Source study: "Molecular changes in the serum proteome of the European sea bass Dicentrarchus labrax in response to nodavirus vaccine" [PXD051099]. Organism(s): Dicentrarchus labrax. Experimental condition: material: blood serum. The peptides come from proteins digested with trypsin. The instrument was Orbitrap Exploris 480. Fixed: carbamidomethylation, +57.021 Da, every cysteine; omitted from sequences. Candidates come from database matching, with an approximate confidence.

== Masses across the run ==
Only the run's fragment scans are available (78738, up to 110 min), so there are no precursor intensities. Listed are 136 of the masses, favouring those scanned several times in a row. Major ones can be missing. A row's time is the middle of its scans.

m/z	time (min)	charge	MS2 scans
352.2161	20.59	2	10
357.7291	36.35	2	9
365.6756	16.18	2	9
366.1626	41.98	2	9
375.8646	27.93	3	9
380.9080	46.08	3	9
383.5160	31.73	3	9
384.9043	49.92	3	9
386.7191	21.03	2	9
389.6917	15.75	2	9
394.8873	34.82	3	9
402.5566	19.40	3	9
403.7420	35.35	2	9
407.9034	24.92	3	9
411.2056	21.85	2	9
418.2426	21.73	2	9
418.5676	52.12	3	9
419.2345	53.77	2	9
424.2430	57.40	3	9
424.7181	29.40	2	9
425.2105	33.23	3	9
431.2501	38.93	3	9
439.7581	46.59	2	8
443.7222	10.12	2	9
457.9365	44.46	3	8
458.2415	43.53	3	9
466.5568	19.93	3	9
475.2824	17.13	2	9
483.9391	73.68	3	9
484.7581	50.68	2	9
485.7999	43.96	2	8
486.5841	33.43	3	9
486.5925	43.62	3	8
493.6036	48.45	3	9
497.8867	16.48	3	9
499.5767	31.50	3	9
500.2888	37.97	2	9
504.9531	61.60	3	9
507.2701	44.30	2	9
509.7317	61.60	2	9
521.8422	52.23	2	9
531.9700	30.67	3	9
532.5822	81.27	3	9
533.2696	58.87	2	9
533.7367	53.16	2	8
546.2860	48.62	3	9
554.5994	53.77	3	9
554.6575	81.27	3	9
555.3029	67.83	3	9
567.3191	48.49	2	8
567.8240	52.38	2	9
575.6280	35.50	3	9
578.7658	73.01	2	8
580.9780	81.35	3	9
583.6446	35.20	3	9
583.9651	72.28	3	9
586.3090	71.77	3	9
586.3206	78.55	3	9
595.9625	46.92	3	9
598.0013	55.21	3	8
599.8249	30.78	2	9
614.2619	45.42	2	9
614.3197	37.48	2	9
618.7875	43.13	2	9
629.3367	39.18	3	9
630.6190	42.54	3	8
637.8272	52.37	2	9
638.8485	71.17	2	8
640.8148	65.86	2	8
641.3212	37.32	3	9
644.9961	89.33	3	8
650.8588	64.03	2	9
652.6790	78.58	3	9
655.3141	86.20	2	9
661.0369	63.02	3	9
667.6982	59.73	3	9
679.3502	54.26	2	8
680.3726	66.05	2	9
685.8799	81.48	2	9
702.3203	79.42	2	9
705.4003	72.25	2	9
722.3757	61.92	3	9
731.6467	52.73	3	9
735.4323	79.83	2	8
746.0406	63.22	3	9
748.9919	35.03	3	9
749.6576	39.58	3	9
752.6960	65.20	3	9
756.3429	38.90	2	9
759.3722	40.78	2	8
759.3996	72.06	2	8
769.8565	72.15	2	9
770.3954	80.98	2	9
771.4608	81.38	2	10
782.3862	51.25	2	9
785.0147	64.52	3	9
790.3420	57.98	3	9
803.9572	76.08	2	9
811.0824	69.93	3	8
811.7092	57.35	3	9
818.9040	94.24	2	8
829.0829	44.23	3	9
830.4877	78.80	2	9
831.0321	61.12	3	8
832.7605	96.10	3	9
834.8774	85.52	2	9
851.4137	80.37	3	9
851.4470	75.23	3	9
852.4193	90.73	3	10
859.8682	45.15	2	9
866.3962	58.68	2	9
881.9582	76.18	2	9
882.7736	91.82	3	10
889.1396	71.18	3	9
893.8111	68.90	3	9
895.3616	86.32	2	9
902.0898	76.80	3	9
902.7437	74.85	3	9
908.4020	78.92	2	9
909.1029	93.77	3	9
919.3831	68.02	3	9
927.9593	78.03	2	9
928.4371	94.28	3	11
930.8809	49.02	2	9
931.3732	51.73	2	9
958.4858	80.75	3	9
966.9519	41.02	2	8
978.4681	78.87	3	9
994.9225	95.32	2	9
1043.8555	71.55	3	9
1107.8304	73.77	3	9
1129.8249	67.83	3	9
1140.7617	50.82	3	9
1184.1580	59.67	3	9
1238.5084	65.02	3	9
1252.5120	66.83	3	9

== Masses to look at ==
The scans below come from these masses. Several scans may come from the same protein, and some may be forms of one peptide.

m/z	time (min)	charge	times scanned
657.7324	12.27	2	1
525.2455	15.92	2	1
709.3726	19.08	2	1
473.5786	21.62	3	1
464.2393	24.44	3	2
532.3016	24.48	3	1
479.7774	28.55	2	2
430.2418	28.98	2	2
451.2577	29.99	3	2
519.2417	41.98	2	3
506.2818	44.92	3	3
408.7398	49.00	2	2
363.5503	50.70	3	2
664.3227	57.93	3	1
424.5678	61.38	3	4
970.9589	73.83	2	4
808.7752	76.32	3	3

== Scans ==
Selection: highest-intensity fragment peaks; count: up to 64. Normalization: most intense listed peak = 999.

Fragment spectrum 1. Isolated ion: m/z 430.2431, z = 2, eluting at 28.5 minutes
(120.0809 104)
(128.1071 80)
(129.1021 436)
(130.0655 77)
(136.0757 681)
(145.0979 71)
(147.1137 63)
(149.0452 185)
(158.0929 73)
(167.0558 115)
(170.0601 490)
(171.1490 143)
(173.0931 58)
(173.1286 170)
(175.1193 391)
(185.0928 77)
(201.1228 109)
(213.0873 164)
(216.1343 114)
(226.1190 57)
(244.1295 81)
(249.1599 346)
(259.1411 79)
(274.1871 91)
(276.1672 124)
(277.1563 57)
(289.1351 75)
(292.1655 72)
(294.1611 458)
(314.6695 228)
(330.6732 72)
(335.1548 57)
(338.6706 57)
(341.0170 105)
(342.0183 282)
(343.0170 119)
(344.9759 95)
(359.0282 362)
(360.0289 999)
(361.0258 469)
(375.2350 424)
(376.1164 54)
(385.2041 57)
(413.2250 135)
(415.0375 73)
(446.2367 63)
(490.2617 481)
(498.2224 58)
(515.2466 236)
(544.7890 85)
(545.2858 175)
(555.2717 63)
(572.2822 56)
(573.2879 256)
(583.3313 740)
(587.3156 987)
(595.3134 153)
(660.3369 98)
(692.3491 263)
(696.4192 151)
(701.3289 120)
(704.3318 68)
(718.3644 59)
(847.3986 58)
Candidate: YLGITHR
Confidence in the match: very likely
Other contenders: n/a
Source protein: Haptoglobin (hp, A0A1Z1ED57)
Marked peaks: 175.1193 [y1]; 413.2250 [y3]; 583.3313 [y5]; 292.1655 [y5^2]; 696.4192 [y6]; 277.1563 [b2]; 158.0929 [y1-NH3]; 259.1411 [b2-H2O]; 249.1599 [a2]; 136.0757 [imm(Y)]

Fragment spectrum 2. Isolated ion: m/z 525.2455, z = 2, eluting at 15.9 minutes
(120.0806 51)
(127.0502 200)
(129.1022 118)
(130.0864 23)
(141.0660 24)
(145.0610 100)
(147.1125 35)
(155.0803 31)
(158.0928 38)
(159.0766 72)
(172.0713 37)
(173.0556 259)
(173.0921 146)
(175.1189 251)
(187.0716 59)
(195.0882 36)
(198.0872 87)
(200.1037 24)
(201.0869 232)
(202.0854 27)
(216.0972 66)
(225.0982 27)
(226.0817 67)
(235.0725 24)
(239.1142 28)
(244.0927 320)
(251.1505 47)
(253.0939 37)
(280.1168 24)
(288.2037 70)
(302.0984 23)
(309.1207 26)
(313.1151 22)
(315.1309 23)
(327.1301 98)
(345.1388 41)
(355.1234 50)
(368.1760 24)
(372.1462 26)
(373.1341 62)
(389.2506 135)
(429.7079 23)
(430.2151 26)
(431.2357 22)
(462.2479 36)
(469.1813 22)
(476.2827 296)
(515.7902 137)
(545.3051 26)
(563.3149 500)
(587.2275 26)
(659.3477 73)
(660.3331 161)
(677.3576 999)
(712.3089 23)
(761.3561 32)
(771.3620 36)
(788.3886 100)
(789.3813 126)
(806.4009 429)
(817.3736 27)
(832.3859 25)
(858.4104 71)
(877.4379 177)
Candidate: GDAENSSTLR
Confidence in the match: near certain
Other contenders: n/a
Source protein: Haptoglobin (hp, A0A1Z1ED57)
Marked peaks: 175.1189 [y1]; 288.2037 [y2]; 389.2506 [y3]; 476.2827 [y4]; 563.3149 [y5]; 677.3576 [y6]; 806.4009 [y7]; 877.4379 [y8]; 173.0556 [b2]; 244.0927 [b3]; 373.1341 [b4]; 158.0928 [y1-NH3]; 545.3051 [y5-H2O]; 659.3477 [y6-H2O]; 660.3331 [y6-NH3]; 788.3886 [y7-H2O]; 789.3813 [y7-NH3]; 430.2151 [y8-H2O^2]; 226.0817 [b3-H2O]; 355.1234 [b4-H2O]; 145.0610 [a2]; 216.0972 [a3]; 345.1388 [a4]; 159.0766 [int DA-CO]; 173.0921 [int AE-CO]; 187.0716 [int DA]; 201.0869 [int AE]; 315.1309 [int AEN]

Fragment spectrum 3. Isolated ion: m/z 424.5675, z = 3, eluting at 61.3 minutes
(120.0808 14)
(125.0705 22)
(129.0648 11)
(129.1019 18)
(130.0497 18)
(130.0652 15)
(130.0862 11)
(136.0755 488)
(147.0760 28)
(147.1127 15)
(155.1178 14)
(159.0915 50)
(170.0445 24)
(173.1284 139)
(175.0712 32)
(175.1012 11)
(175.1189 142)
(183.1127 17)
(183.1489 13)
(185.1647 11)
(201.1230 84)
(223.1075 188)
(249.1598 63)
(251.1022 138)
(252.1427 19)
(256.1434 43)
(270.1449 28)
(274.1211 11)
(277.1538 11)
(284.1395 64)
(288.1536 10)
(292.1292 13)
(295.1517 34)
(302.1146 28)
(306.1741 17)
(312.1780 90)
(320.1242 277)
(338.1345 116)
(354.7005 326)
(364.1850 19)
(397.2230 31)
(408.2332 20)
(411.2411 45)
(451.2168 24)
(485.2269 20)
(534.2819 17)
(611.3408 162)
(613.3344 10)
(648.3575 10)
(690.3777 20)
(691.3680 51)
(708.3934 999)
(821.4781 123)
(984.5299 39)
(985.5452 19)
Candidate: ISSYLPWIHR
Confidence in the match: near certain
Other contenders: n/a
Source protein: Haptoglobin (hp, A0A1Z1ED57)
Marked peaks: 175.1189 [y1]; 312.1780 [y2]; 611.3408 [y4]; 306.1741 [y4^2]; 708.3934 [y5]; 354.7005 [y5^2]; 821.4781 [y6]; 411.2411 [y6^2]; 201.1230 [b2]; 288.1536 [b3]; 451.2168 [b4]; 295.1517 [y2-NH3]; 408.2332 [y3-NH3]; 691.3680 [y5-NH3]; 183.1127 [b2-H2O]; 270.1449 [b3-H2O]; 173.1284 [a2]; 147.0760 [int SS-CO]; 175.0712 [int SS]; 223.1075 [int SY-CO]; 249.1598 [int YL-CO]; 251.1022 [int SY]; 256.1434 [int PW-CO]; 277.1538 [int YL]; 284.1395 [int PW]; 320.1242 [int SSY-H2O]; 338.1345 [int SSY]; 364.1850 [int SYL]; 397.2230 [int LPW]; 534.2819 [int PWIH]; 136.0755 [imm(Y)]; 159.0915 [imm(W)]

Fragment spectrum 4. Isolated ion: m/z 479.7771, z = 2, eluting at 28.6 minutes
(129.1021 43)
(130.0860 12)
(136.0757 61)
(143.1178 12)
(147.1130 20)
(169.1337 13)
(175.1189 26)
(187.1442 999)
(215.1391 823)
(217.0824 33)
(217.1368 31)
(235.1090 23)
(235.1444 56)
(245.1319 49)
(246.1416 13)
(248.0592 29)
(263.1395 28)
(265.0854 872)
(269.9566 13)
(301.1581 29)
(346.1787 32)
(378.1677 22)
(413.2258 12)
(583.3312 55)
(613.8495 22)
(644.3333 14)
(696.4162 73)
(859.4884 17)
Compared with scan 1, this peptide measures about 99.07 Da heavier. Recurring here: scan 1's y1, y3, y5 and y6.
Candidate: VYLGITHR
Confidence in the match: very likely
Other contenders: n/a
Source protein: Haptoglobin (hp, A0A1Z1ED57)
Marked peaks: 175.1189 [y1]; 413.2258 [y3]; 583.3312 [y5]; 696.4162 [y6]; 263.1395 [b2]; 245.1319 [b2-H2O]; 235.1444 [a2]; 136.0757 [imm(Y)]

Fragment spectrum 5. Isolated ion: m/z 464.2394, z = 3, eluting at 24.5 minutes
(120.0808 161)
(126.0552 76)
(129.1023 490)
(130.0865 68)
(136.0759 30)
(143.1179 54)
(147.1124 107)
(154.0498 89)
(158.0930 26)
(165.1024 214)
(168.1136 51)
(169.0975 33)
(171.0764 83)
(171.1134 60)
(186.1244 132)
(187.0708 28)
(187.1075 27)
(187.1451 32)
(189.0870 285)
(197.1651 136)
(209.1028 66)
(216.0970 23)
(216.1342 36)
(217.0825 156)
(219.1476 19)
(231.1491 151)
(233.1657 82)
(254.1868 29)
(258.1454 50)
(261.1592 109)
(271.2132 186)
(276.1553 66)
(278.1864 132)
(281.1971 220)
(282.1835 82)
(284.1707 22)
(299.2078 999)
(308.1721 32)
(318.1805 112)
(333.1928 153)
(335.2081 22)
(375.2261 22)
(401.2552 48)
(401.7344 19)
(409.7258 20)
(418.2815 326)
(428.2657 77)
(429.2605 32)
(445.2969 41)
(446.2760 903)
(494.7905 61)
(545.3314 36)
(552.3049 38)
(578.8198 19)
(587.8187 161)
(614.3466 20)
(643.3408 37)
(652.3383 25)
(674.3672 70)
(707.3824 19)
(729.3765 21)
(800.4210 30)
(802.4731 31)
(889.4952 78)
Candidate: SEADVSKEVAVEK
Confidence in the match: near certain
Other contenders: n/a
Source protein: Haptoglobin (hp, A0A1Z1ED57)
Marked peaks: 147.1124 [y1]; 276.1553 [y2]; 375.2261 [y3]; 545.3314 [y5]; 674.3672 [y6]; 802.4731 [y7]; 401.7344 [y7^2]; 889.4952 [y8]; 494.7905 [y9^2]; 552.3049 [y10^2]; 587.8187 [y11^2]; 652.3383 [y12^2]; 217.0825 [b2]; 129.1023 [y1-H2O]; 130.0865 [y1-NH3]; 258.1454 [y2-H2O]; 578.8198 [y11-H2O^2]; 643.3408 [y12-H2O^2]; 189.0870 [a2]

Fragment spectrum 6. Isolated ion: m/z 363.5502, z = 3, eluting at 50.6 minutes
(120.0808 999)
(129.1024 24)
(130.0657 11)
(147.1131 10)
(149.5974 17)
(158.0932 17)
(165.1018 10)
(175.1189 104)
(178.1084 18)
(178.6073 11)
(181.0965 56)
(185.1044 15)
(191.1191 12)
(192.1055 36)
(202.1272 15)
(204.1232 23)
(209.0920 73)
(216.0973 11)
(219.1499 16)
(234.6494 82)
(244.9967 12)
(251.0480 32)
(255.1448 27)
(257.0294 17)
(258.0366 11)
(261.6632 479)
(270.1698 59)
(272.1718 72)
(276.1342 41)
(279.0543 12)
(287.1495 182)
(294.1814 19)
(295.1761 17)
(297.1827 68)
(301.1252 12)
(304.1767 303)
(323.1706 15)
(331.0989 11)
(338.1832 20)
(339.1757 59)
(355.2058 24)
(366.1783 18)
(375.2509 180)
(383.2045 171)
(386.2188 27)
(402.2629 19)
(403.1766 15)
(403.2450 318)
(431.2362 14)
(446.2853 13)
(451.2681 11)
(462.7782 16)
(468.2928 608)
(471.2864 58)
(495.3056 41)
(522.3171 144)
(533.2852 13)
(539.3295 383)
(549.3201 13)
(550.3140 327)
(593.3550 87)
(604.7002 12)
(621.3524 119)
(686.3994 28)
Candidate: no reliable match

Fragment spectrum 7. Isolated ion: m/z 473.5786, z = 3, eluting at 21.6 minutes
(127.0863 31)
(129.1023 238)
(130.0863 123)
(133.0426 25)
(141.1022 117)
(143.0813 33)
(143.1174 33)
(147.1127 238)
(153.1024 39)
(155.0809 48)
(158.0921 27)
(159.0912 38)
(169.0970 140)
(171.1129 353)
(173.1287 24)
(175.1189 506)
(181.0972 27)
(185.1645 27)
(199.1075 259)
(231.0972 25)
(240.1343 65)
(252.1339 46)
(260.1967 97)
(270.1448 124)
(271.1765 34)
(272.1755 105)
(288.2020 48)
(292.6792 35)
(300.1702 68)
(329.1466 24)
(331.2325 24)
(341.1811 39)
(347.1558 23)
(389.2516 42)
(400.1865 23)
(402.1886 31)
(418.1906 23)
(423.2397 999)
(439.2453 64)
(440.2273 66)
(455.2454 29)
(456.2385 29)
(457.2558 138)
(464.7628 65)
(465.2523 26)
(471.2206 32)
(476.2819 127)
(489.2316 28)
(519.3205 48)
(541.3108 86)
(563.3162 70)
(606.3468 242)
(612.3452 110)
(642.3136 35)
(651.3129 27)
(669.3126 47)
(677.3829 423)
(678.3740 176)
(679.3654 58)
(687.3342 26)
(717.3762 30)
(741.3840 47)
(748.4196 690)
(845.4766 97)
Against scan 2, the neutral mass is about 369.24 Da heavier. Recurring here: scan 2's y1, y2, y3, y4 and y5.
Candidate: VIRGDAEN(deam)SSTLR
Confidence in the match: near certain
Other contenders: n/a
Source protein: Haptoglobin (hp, A0A1Z1ED57)
Marked peaks: 175.1189 [y1]; 288.2020 [y2]; 389.2516 [y3]; 476.2819 [y4]; 563.3162 [y5]; 541.3108 [b5]; 612.3452 [b6]; 741.3840 [b7]; 158.0921 [y1-NH3]; 271.1765 [y2-NH3]; 651.3129 [y12-H2O^2]; 185.1645 [a2]

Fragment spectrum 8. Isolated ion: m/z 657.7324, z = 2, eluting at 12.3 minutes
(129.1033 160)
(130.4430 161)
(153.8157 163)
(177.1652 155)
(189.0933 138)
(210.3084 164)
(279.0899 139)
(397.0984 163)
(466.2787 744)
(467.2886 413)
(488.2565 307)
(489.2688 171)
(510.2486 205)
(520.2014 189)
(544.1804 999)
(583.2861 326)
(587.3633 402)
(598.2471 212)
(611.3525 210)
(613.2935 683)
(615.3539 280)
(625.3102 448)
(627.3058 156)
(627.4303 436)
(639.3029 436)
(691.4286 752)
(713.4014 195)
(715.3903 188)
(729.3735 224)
Candidate: no reliable match

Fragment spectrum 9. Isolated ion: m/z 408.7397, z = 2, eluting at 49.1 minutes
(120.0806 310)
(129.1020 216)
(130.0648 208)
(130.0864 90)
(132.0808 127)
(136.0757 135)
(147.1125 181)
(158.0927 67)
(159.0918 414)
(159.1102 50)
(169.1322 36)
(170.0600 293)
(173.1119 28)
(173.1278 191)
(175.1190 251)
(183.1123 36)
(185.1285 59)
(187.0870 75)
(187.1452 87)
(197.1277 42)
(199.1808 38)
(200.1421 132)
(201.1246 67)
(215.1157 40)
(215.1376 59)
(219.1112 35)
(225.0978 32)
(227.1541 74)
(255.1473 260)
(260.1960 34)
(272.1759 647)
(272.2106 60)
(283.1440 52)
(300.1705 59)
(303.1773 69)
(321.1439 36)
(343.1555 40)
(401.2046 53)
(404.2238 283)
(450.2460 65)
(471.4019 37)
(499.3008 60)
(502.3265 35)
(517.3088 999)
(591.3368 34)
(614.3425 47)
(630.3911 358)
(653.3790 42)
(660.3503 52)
Candidate: WILTAGR
Confidence in the match: near certain
Other contenders: n/a
Source protein: Haptoglobin (hp, A0A1Z1ED57)
Marked peaks: 175.1190 [y1]; 303.1773 [y3]; 404.2238 [y4]; 517.3088 [y5]; 630.3911 [y6]; 300.1705 [b2]; 158.0927 [y1-NH3]; 215.1157 [y2-NH3]; 499.3008 [y5-H2O]; 272.1759 [a2]; 187.1452 [int LT-CO]; 197.1277 [int LT-H2O]; 215.1376 [int LT]; 159.0918 [imm(W)]

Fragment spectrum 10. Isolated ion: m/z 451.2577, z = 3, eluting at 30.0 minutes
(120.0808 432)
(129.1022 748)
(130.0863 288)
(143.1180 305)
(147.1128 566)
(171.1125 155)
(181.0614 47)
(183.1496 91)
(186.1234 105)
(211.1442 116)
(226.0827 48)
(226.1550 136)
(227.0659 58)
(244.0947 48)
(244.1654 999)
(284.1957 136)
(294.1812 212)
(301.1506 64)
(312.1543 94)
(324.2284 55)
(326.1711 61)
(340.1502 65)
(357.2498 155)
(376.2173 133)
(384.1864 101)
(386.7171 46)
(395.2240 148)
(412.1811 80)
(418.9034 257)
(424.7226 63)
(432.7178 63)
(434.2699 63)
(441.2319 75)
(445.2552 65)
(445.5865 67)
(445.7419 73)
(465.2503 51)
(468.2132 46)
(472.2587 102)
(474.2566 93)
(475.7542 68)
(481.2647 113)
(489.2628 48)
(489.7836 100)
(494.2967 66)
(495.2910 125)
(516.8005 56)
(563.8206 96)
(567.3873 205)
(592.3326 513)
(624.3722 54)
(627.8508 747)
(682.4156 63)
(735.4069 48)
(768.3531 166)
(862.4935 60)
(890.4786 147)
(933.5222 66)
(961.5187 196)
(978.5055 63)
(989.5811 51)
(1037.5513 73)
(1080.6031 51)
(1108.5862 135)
Candidate: QDIQGKDPIIPK
Confidence in the match: near certain
Other contenders: n/a
Source protein: Haptoglobin (hp, A0A1Z1ED57)
Marked peaks: 147.1128 [y1]; 244.1654 [y2]; 357.2498 [y3]; 567.3873 [y5]; 284.1957 [y5^2]; 682.4156 [y6]; 434.2699 [y8^2]; 244.0947 [b2]; 1108.5862 [b10]; 129.1022 [y1-H2O]; 130.0863 [y1-NH3]; 226.1550 [y2-H2O]; 489.7836 [y9-NH3^2]; 226.0827 [b2-H2O]; 227.0659 [b2-NH3]; 340.1502 [b3-NH3]; 468.2132 [b4-NH3]; 768.3531 [b7-NH3]; 384.1864 [b7-H2O^2]; 432.7178 [b8-H2O^2]; 978.5055 [b9-NH3]; 489.2628 [b9-H2O^2]; 1080.6031 [a10]; 445.2552 [prec-H2O^3]; 445.5865 [prec-NH3^3]; 301.1506 [int GKD]; 324.2284 [int PII]; 326.1711 [int DPI]

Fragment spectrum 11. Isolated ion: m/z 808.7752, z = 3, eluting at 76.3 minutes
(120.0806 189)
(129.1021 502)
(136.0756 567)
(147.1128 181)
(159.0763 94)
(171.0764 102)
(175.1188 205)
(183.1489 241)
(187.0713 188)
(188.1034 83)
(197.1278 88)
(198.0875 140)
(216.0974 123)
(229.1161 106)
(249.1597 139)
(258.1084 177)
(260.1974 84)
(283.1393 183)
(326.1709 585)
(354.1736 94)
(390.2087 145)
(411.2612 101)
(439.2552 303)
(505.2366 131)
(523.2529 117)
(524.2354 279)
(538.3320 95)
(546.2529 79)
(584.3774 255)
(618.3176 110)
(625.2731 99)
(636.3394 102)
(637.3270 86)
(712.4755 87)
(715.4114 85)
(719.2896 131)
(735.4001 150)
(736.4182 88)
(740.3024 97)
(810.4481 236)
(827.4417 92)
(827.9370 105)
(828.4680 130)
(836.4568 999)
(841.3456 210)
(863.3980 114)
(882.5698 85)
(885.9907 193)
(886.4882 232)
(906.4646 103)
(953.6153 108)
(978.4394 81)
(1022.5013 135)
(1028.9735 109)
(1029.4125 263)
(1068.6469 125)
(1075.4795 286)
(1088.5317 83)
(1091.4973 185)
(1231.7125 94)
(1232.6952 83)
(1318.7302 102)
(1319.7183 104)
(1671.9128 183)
Candidate: QSPIDIVPGQASYDAGLKPLNLK
Confidence in the match: near certain
Other contenders: n/a
Source protein: Carbonic anhydrase (A0A8C4HQX5)
Marked peaks: 147.1128 [y1]; 260.1974 [y2]; 584.3774 [y5]; 712.4755 [y6]; 882.5698 [y8]; 953.6153 [y9]; 1068.6469 [y10]; 1231.7125 [y11]; 1318.7302 [y12]; 1671.9128 [y16]; 836.4568 [y16^2]; 885.9907 [y17^2]; 216.0974 [b2]; 129.1021 [y1-H2O]; 827.4417 [y16-H2O^2]; 827.9370 [y16-NH3^2]; 198.0875 [b2-H2O]; 523.2529 [b5-H2O]; 524.2354 [b5-NH3]; 636.3394 [b6-H2O]; 637.3270 [b6-NH3]; 735.4001 [b7-H2O]; 188.1034 [a2]; 283.1393 [int PGQ]; 326.1709 [int PID]; 439.2552 [int PIDI]; 136.0756 [imm(Y)]; 886.4882 [y17^2 13C]

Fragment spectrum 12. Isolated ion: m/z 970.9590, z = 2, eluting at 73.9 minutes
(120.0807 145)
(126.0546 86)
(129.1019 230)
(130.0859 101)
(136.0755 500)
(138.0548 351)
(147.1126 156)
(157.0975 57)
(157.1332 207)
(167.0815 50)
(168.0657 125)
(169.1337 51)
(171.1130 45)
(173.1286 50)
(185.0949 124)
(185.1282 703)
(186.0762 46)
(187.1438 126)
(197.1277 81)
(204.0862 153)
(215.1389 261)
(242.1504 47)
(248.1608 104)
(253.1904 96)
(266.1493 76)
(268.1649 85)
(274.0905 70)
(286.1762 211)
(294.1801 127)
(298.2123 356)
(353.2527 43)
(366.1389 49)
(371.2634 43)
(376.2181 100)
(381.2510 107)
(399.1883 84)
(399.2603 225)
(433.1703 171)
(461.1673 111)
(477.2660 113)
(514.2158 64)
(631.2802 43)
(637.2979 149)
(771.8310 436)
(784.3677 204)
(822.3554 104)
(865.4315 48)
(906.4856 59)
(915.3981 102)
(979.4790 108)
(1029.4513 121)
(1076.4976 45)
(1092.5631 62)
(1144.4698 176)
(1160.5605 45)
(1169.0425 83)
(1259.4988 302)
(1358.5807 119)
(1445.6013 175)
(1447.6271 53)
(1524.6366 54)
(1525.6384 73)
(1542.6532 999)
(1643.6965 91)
Candidate: IALTPSVDDNMFCTGATK
Confidence in the match: near certain
Other contenders: n/a
Source protein: Haptoglobin (hp, A0A1Z1ED57)
Marked peaks: 147.1126 [y1]; 248.1608 [y2]; 376.2181 [y4]; 477.2660 [y5]; 637.2979 [y6]; 784.3677 [y7]; 915.3981 [y8]; 1029.4513 [y9]; 1144.4698 [y10]; 1259.4988 [y11]; 1358.5807 [y12]; 1445.6013 [y13]; 1542.6532 [y14]; 771.8310 [y14^2]; 1643.6965 [y15]; 822.3554 [y15^2]; 185.1282 [b2]; 298.2123 [b3]; 399.2603 [b4]; 129.1019 [y1-H2O]; 130.0859 [y1-NH3]; 1524.6366 [y14-H2O]; 1525.6384 [y14-NH3]; 381.2510 [b4-H2O]; 1447.6271 [b13-NH3]; 157.1332 [a2]; 371.2634 [a4]; 187.1438 [int LT-CO]; 197.1277 [int LT-H2O]; 215.1389 [int LT]; 268.1649 [int ALT-H2O]; 286.1762 [int ALT]; 399.1883 [int PSVD]; 514.2158 [int PSVDD]; 120.0807 [imm(F)]

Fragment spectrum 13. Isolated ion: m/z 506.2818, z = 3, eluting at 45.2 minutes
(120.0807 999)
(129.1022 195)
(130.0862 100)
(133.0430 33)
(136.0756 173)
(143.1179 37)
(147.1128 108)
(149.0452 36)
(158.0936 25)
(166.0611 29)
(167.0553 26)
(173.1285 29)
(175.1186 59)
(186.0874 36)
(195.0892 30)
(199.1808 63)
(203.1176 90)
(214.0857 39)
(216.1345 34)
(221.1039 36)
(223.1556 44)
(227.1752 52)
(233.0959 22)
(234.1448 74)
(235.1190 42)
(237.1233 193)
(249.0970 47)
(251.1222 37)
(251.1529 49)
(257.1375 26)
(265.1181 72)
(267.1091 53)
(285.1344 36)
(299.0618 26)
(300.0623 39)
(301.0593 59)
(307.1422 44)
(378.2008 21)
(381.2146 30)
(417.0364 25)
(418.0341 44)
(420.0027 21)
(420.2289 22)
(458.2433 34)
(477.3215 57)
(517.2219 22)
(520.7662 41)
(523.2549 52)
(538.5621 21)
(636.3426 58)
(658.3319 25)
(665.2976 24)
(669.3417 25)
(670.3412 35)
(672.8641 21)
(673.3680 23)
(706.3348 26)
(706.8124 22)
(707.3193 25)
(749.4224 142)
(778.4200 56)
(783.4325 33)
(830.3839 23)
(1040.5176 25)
Candidate: HLILPLADHSICK
Confidence in the match: very likely
Other contenders: n/a
Source protein: Haptoglobin (hp, A0A1Z1ED57)
Marked peaks: 147.1128 [y1]; 307.1422 [y2]; 420.2289 [y3]; 830.3839 [y7]; 1040.5176 [y9]; 520.7662 [y9^2]; 251.1529 [b2]; 477.3215 [b4]; 129.1022 [y1-H2O]; 130.0862 [y1-NH3]; 223.1556 [a2]; 133.0430 [imm(C(cam))]
Probably co-isolated: TYLIMGTSK, charge 2, m/z 507.27; its peaks: 234.1448 [y2]; 265.1181 [b2]; 378.2008 [b3]; 523.2549 [y5]; 636.3426 [y6]; 749.4224 [y7]

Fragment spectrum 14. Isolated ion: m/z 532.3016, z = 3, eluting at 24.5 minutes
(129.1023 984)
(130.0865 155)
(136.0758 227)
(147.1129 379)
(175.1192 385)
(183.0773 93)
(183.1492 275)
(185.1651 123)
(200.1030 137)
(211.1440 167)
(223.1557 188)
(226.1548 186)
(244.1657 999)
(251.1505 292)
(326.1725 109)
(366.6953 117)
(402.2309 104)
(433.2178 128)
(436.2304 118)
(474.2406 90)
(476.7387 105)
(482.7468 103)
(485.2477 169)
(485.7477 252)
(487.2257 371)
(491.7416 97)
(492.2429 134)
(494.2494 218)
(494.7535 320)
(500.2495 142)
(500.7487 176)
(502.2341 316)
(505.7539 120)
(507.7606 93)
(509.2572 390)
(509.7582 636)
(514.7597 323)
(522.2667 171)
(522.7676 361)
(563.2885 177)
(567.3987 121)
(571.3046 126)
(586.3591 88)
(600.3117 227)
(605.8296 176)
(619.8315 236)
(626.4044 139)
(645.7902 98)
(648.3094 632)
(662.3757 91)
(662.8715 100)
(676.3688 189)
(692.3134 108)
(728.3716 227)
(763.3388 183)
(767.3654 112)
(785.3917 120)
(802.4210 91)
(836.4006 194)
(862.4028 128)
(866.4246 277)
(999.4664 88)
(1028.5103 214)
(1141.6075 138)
Relative to scan 10, this peptide measures about 243.13 Da heavier. Recurring here: scan 10's y1 and y2. Shifted by that mass: that scan's b2 to 487.2257 (b4 here).
Candidate: SRQDIQGKDPIIPK
Confidence in the match: near certain
Other contenders: n/a
Source protein: Haptoglobin (hp, A0A1Z1ED57)
Marked peaks: 147.1129 [y1]; 244.1657 [y2]; 487.2257 [b4]; 600.3117 [b5]; 728.3716 [b6]; 785.3917 [b7]; 1028.5103 [b9]; 514.7597 [b9^2]; 563.2885 [b10^2]; 619.8315 [b11^2]; 676.3688 [b12^2]; 129.1023 [y1-H2O]; 130.0865 [y1-NH3]; 226.1548 [y2-H2O]; 505.7539 [b9-H2O^2]; 326.1725 [int DPI]
Probably co-isolated: HSEKIHVDPDNFR, charge 3, m/z 531.93; its peaks: 175.1192 [y1]; 436.2304 [y3]; 648.3094 [y5]; 763.3388 [y6]; 862.4028 [y7]; 999.4664 [y8]

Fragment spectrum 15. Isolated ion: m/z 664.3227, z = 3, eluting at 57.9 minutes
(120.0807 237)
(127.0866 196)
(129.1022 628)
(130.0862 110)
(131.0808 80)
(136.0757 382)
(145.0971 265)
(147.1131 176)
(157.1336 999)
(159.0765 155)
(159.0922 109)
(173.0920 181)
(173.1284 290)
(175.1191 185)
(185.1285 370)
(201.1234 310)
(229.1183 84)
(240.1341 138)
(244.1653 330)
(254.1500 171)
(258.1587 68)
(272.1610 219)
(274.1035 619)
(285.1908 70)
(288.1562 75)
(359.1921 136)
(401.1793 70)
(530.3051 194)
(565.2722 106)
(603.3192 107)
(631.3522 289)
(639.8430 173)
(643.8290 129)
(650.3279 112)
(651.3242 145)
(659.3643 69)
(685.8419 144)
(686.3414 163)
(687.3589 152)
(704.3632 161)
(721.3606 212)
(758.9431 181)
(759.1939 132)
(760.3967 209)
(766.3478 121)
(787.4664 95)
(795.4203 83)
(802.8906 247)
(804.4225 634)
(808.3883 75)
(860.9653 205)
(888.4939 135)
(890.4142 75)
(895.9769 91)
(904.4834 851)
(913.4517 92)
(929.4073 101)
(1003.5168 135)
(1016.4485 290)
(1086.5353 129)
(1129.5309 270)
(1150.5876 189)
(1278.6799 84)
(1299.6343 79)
Candidate: TGDIYAAGILSYDKSCTR
Confidence in the match: near certain
Other contenders: n/a
Source protein: Haptoglobin (hp, A0A1Z1ED57)
Marked peaks: 175.1191 [y1]; 651.3242 [y5]; 766.3478 [y6]; 929.4073 [y7]; 1016.4485 [y8]; 1129.5309 [y9]; 565.2722 [y9^2]; 1299.6343 [y11]; 650.3279 [y11^2]; 685.8419 [y12^2]; 721.3606 [y13^2]; 802.8906 [y14^2]; 159.0765 [b2]; 274.1035 [b3]; 258.1587 [y2-H2O]; 131.0808 [a2]; 136.0757 [imm(Y)]; 686.3414 [y12^2 13C]

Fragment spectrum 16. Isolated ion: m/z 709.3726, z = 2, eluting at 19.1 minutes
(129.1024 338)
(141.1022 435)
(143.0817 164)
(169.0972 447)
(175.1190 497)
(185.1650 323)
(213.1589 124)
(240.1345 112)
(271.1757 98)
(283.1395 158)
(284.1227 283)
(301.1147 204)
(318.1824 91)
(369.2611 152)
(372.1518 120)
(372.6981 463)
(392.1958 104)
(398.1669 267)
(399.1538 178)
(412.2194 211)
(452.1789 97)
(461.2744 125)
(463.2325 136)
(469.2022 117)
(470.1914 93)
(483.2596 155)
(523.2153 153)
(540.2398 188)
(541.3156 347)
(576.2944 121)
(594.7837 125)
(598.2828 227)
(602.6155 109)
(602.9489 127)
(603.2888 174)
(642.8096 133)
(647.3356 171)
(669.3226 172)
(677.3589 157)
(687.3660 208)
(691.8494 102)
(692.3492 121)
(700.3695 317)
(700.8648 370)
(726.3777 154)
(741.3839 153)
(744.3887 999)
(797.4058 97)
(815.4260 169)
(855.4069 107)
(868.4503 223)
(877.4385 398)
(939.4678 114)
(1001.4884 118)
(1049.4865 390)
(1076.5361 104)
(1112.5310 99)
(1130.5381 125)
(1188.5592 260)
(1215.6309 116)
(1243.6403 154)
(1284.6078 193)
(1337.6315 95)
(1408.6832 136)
Compared with scan 7, this peptide measures about 0.98 Da lighter. Shared peaks include that scan's b5, b7 and y1.
Candidate: VIRGDAENSSTLR
Confidence in the match: near certain
Other contenders: n/a
Source protein: Haptoglobin (hp, A0A1Z1ED57)
Marked peaks: 175.1190 [y1]; 677.3589 [y6]; 877.4385 [y8]; 1049.4865 [y10]; 603.2888 [y11^2]; 213.1589 [b2]; 369.2611 [b3]; 541.3156 [b5]; 741.3839 [b7]; 1130.5381 [b11]; 1243.6403 [b12]; 271.1757 [y2-NH3]; 1188.5592 [y11-NH3]; 594.7837 [y11-NH3^2]; 1112.5310 [b11-H2O]; 185.1650 [a2]; 1215.6309 [a12]; 700.3695 [prec-H2O^2]; 700.8648 [prec-NH3^2]

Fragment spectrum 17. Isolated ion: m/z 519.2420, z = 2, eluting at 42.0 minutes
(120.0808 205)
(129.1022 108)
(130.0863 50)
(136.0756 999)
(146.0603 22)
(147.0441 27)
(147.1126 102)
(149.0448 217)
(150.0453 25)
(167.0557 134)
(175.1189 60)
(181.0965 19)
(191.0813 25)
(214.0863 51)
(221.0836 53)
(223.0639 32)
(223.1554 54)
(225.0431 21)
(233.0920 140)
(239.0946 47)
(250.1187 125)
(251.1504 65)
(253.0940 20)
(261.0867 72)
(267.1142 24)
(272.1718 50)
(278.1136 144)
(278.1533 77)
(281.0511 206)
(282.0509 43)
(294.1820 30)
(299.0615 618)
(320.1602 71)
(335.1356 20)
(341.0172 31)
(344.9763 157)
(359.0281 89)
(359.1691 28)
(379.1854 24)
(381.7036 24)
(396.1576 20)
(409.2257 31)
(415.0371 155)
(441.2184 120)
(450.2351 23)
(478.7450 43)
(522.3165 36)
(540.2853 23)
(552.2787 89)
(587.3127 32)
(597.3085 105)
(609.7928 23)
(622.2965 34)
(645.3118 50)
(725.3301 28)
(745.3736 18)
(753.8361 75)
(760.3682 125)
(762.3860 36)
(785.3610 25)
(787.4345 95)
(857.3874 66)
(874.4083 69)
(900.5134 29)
Candidate: YNYGVYMK
Confidence in the match: near certain
Other contenders: n/a
Source protein: Haptoglobin (hp, A0A1Z1ED57)
Marked peaks: 147.1126 [y1]; 278.1533 [y2]; 441.2184 [y3]; 540.2853 [y4]; 597.3085 [y5]; 760.3682 [y6]; 874.4083 [y7]; 278.1136 [b2]; 129.1022 [y1-H2O]; 130.0863 [y1-NH3]; 857.3874 [y7-NH3]; 261.0867 [b2-NH3]; 250.1187 [a2]; 320.1602 [int YGV]; 335.1356 [int NYG]; 136.0756 [imm(Y)]

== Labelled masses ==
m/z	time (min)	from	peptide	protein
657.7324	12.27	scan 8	unlabelled	-
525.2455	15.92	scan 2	GDAENSSTLR	Haptoglobin (A0A1Z1ED57)
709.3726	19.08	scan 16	VIRGDAENSSTLR	Haptoglobin (A0A1Z1ED57)
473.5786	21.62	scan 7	VIRGDAEN(deam)SSTLR	Haptoglobin (A0A1Z1ED57)
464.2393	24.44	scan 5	SEADVSKEVAVEK	Haptoglobin (A0A1Z1ED57)
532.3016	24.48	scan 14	SRQDIQGKDPIIPK	Haptoglobin (A0A1Z1ED57)
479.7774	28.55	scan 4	VYLGITHR	Haptoglobin (A0A1Z1ED57)
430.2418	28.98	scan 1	YLGITHR	Haptoglobin (A0A1Z1ED57)
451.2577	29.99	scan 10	QDIQGKDPIIPK	Haptoglobin (A0A1Z1ED57)
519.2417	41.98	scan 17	YNYGVYMK	Haptoglobin (A0A1Z1ED57)
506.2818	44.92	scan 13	HLILPLADHSICK	Haptoglobin (A0A1Z1ED57)
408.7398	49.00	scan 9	WILTAGR	Haptoglobin (A0A1Z1ED57)
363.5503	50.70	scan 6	unlabelled	-
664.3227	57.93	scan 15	TGDIYAAGILSYDKSCTR	Haptoglobin (A0A1Z1ED57)
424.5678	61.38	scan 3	ISSYLPWIHR	Haptoglobin (A0A1Z1ED57)
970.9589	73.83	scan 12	IALTPSVDDNMFCTGATK	Haptoglobin (A0A1Z1ED57)
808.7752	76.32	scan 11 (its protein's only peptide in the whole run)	QSPIDIVPGQASYDAGLKPLNLK	Carbonic anhydrase (A0A8C4HQX5) (rests on one peptide)

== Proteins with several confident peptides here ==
- Scans 1, 2, 3, 4, 5, 7, 9, 10, 12, 13, 14, 15, 16 and 17: 13 peptides of Haptoglobin (hp, A0A1Z1ED57). These scans cover residues 85-91, 98-132, 203-215, 221-238 and 259-307 of its 319 residues.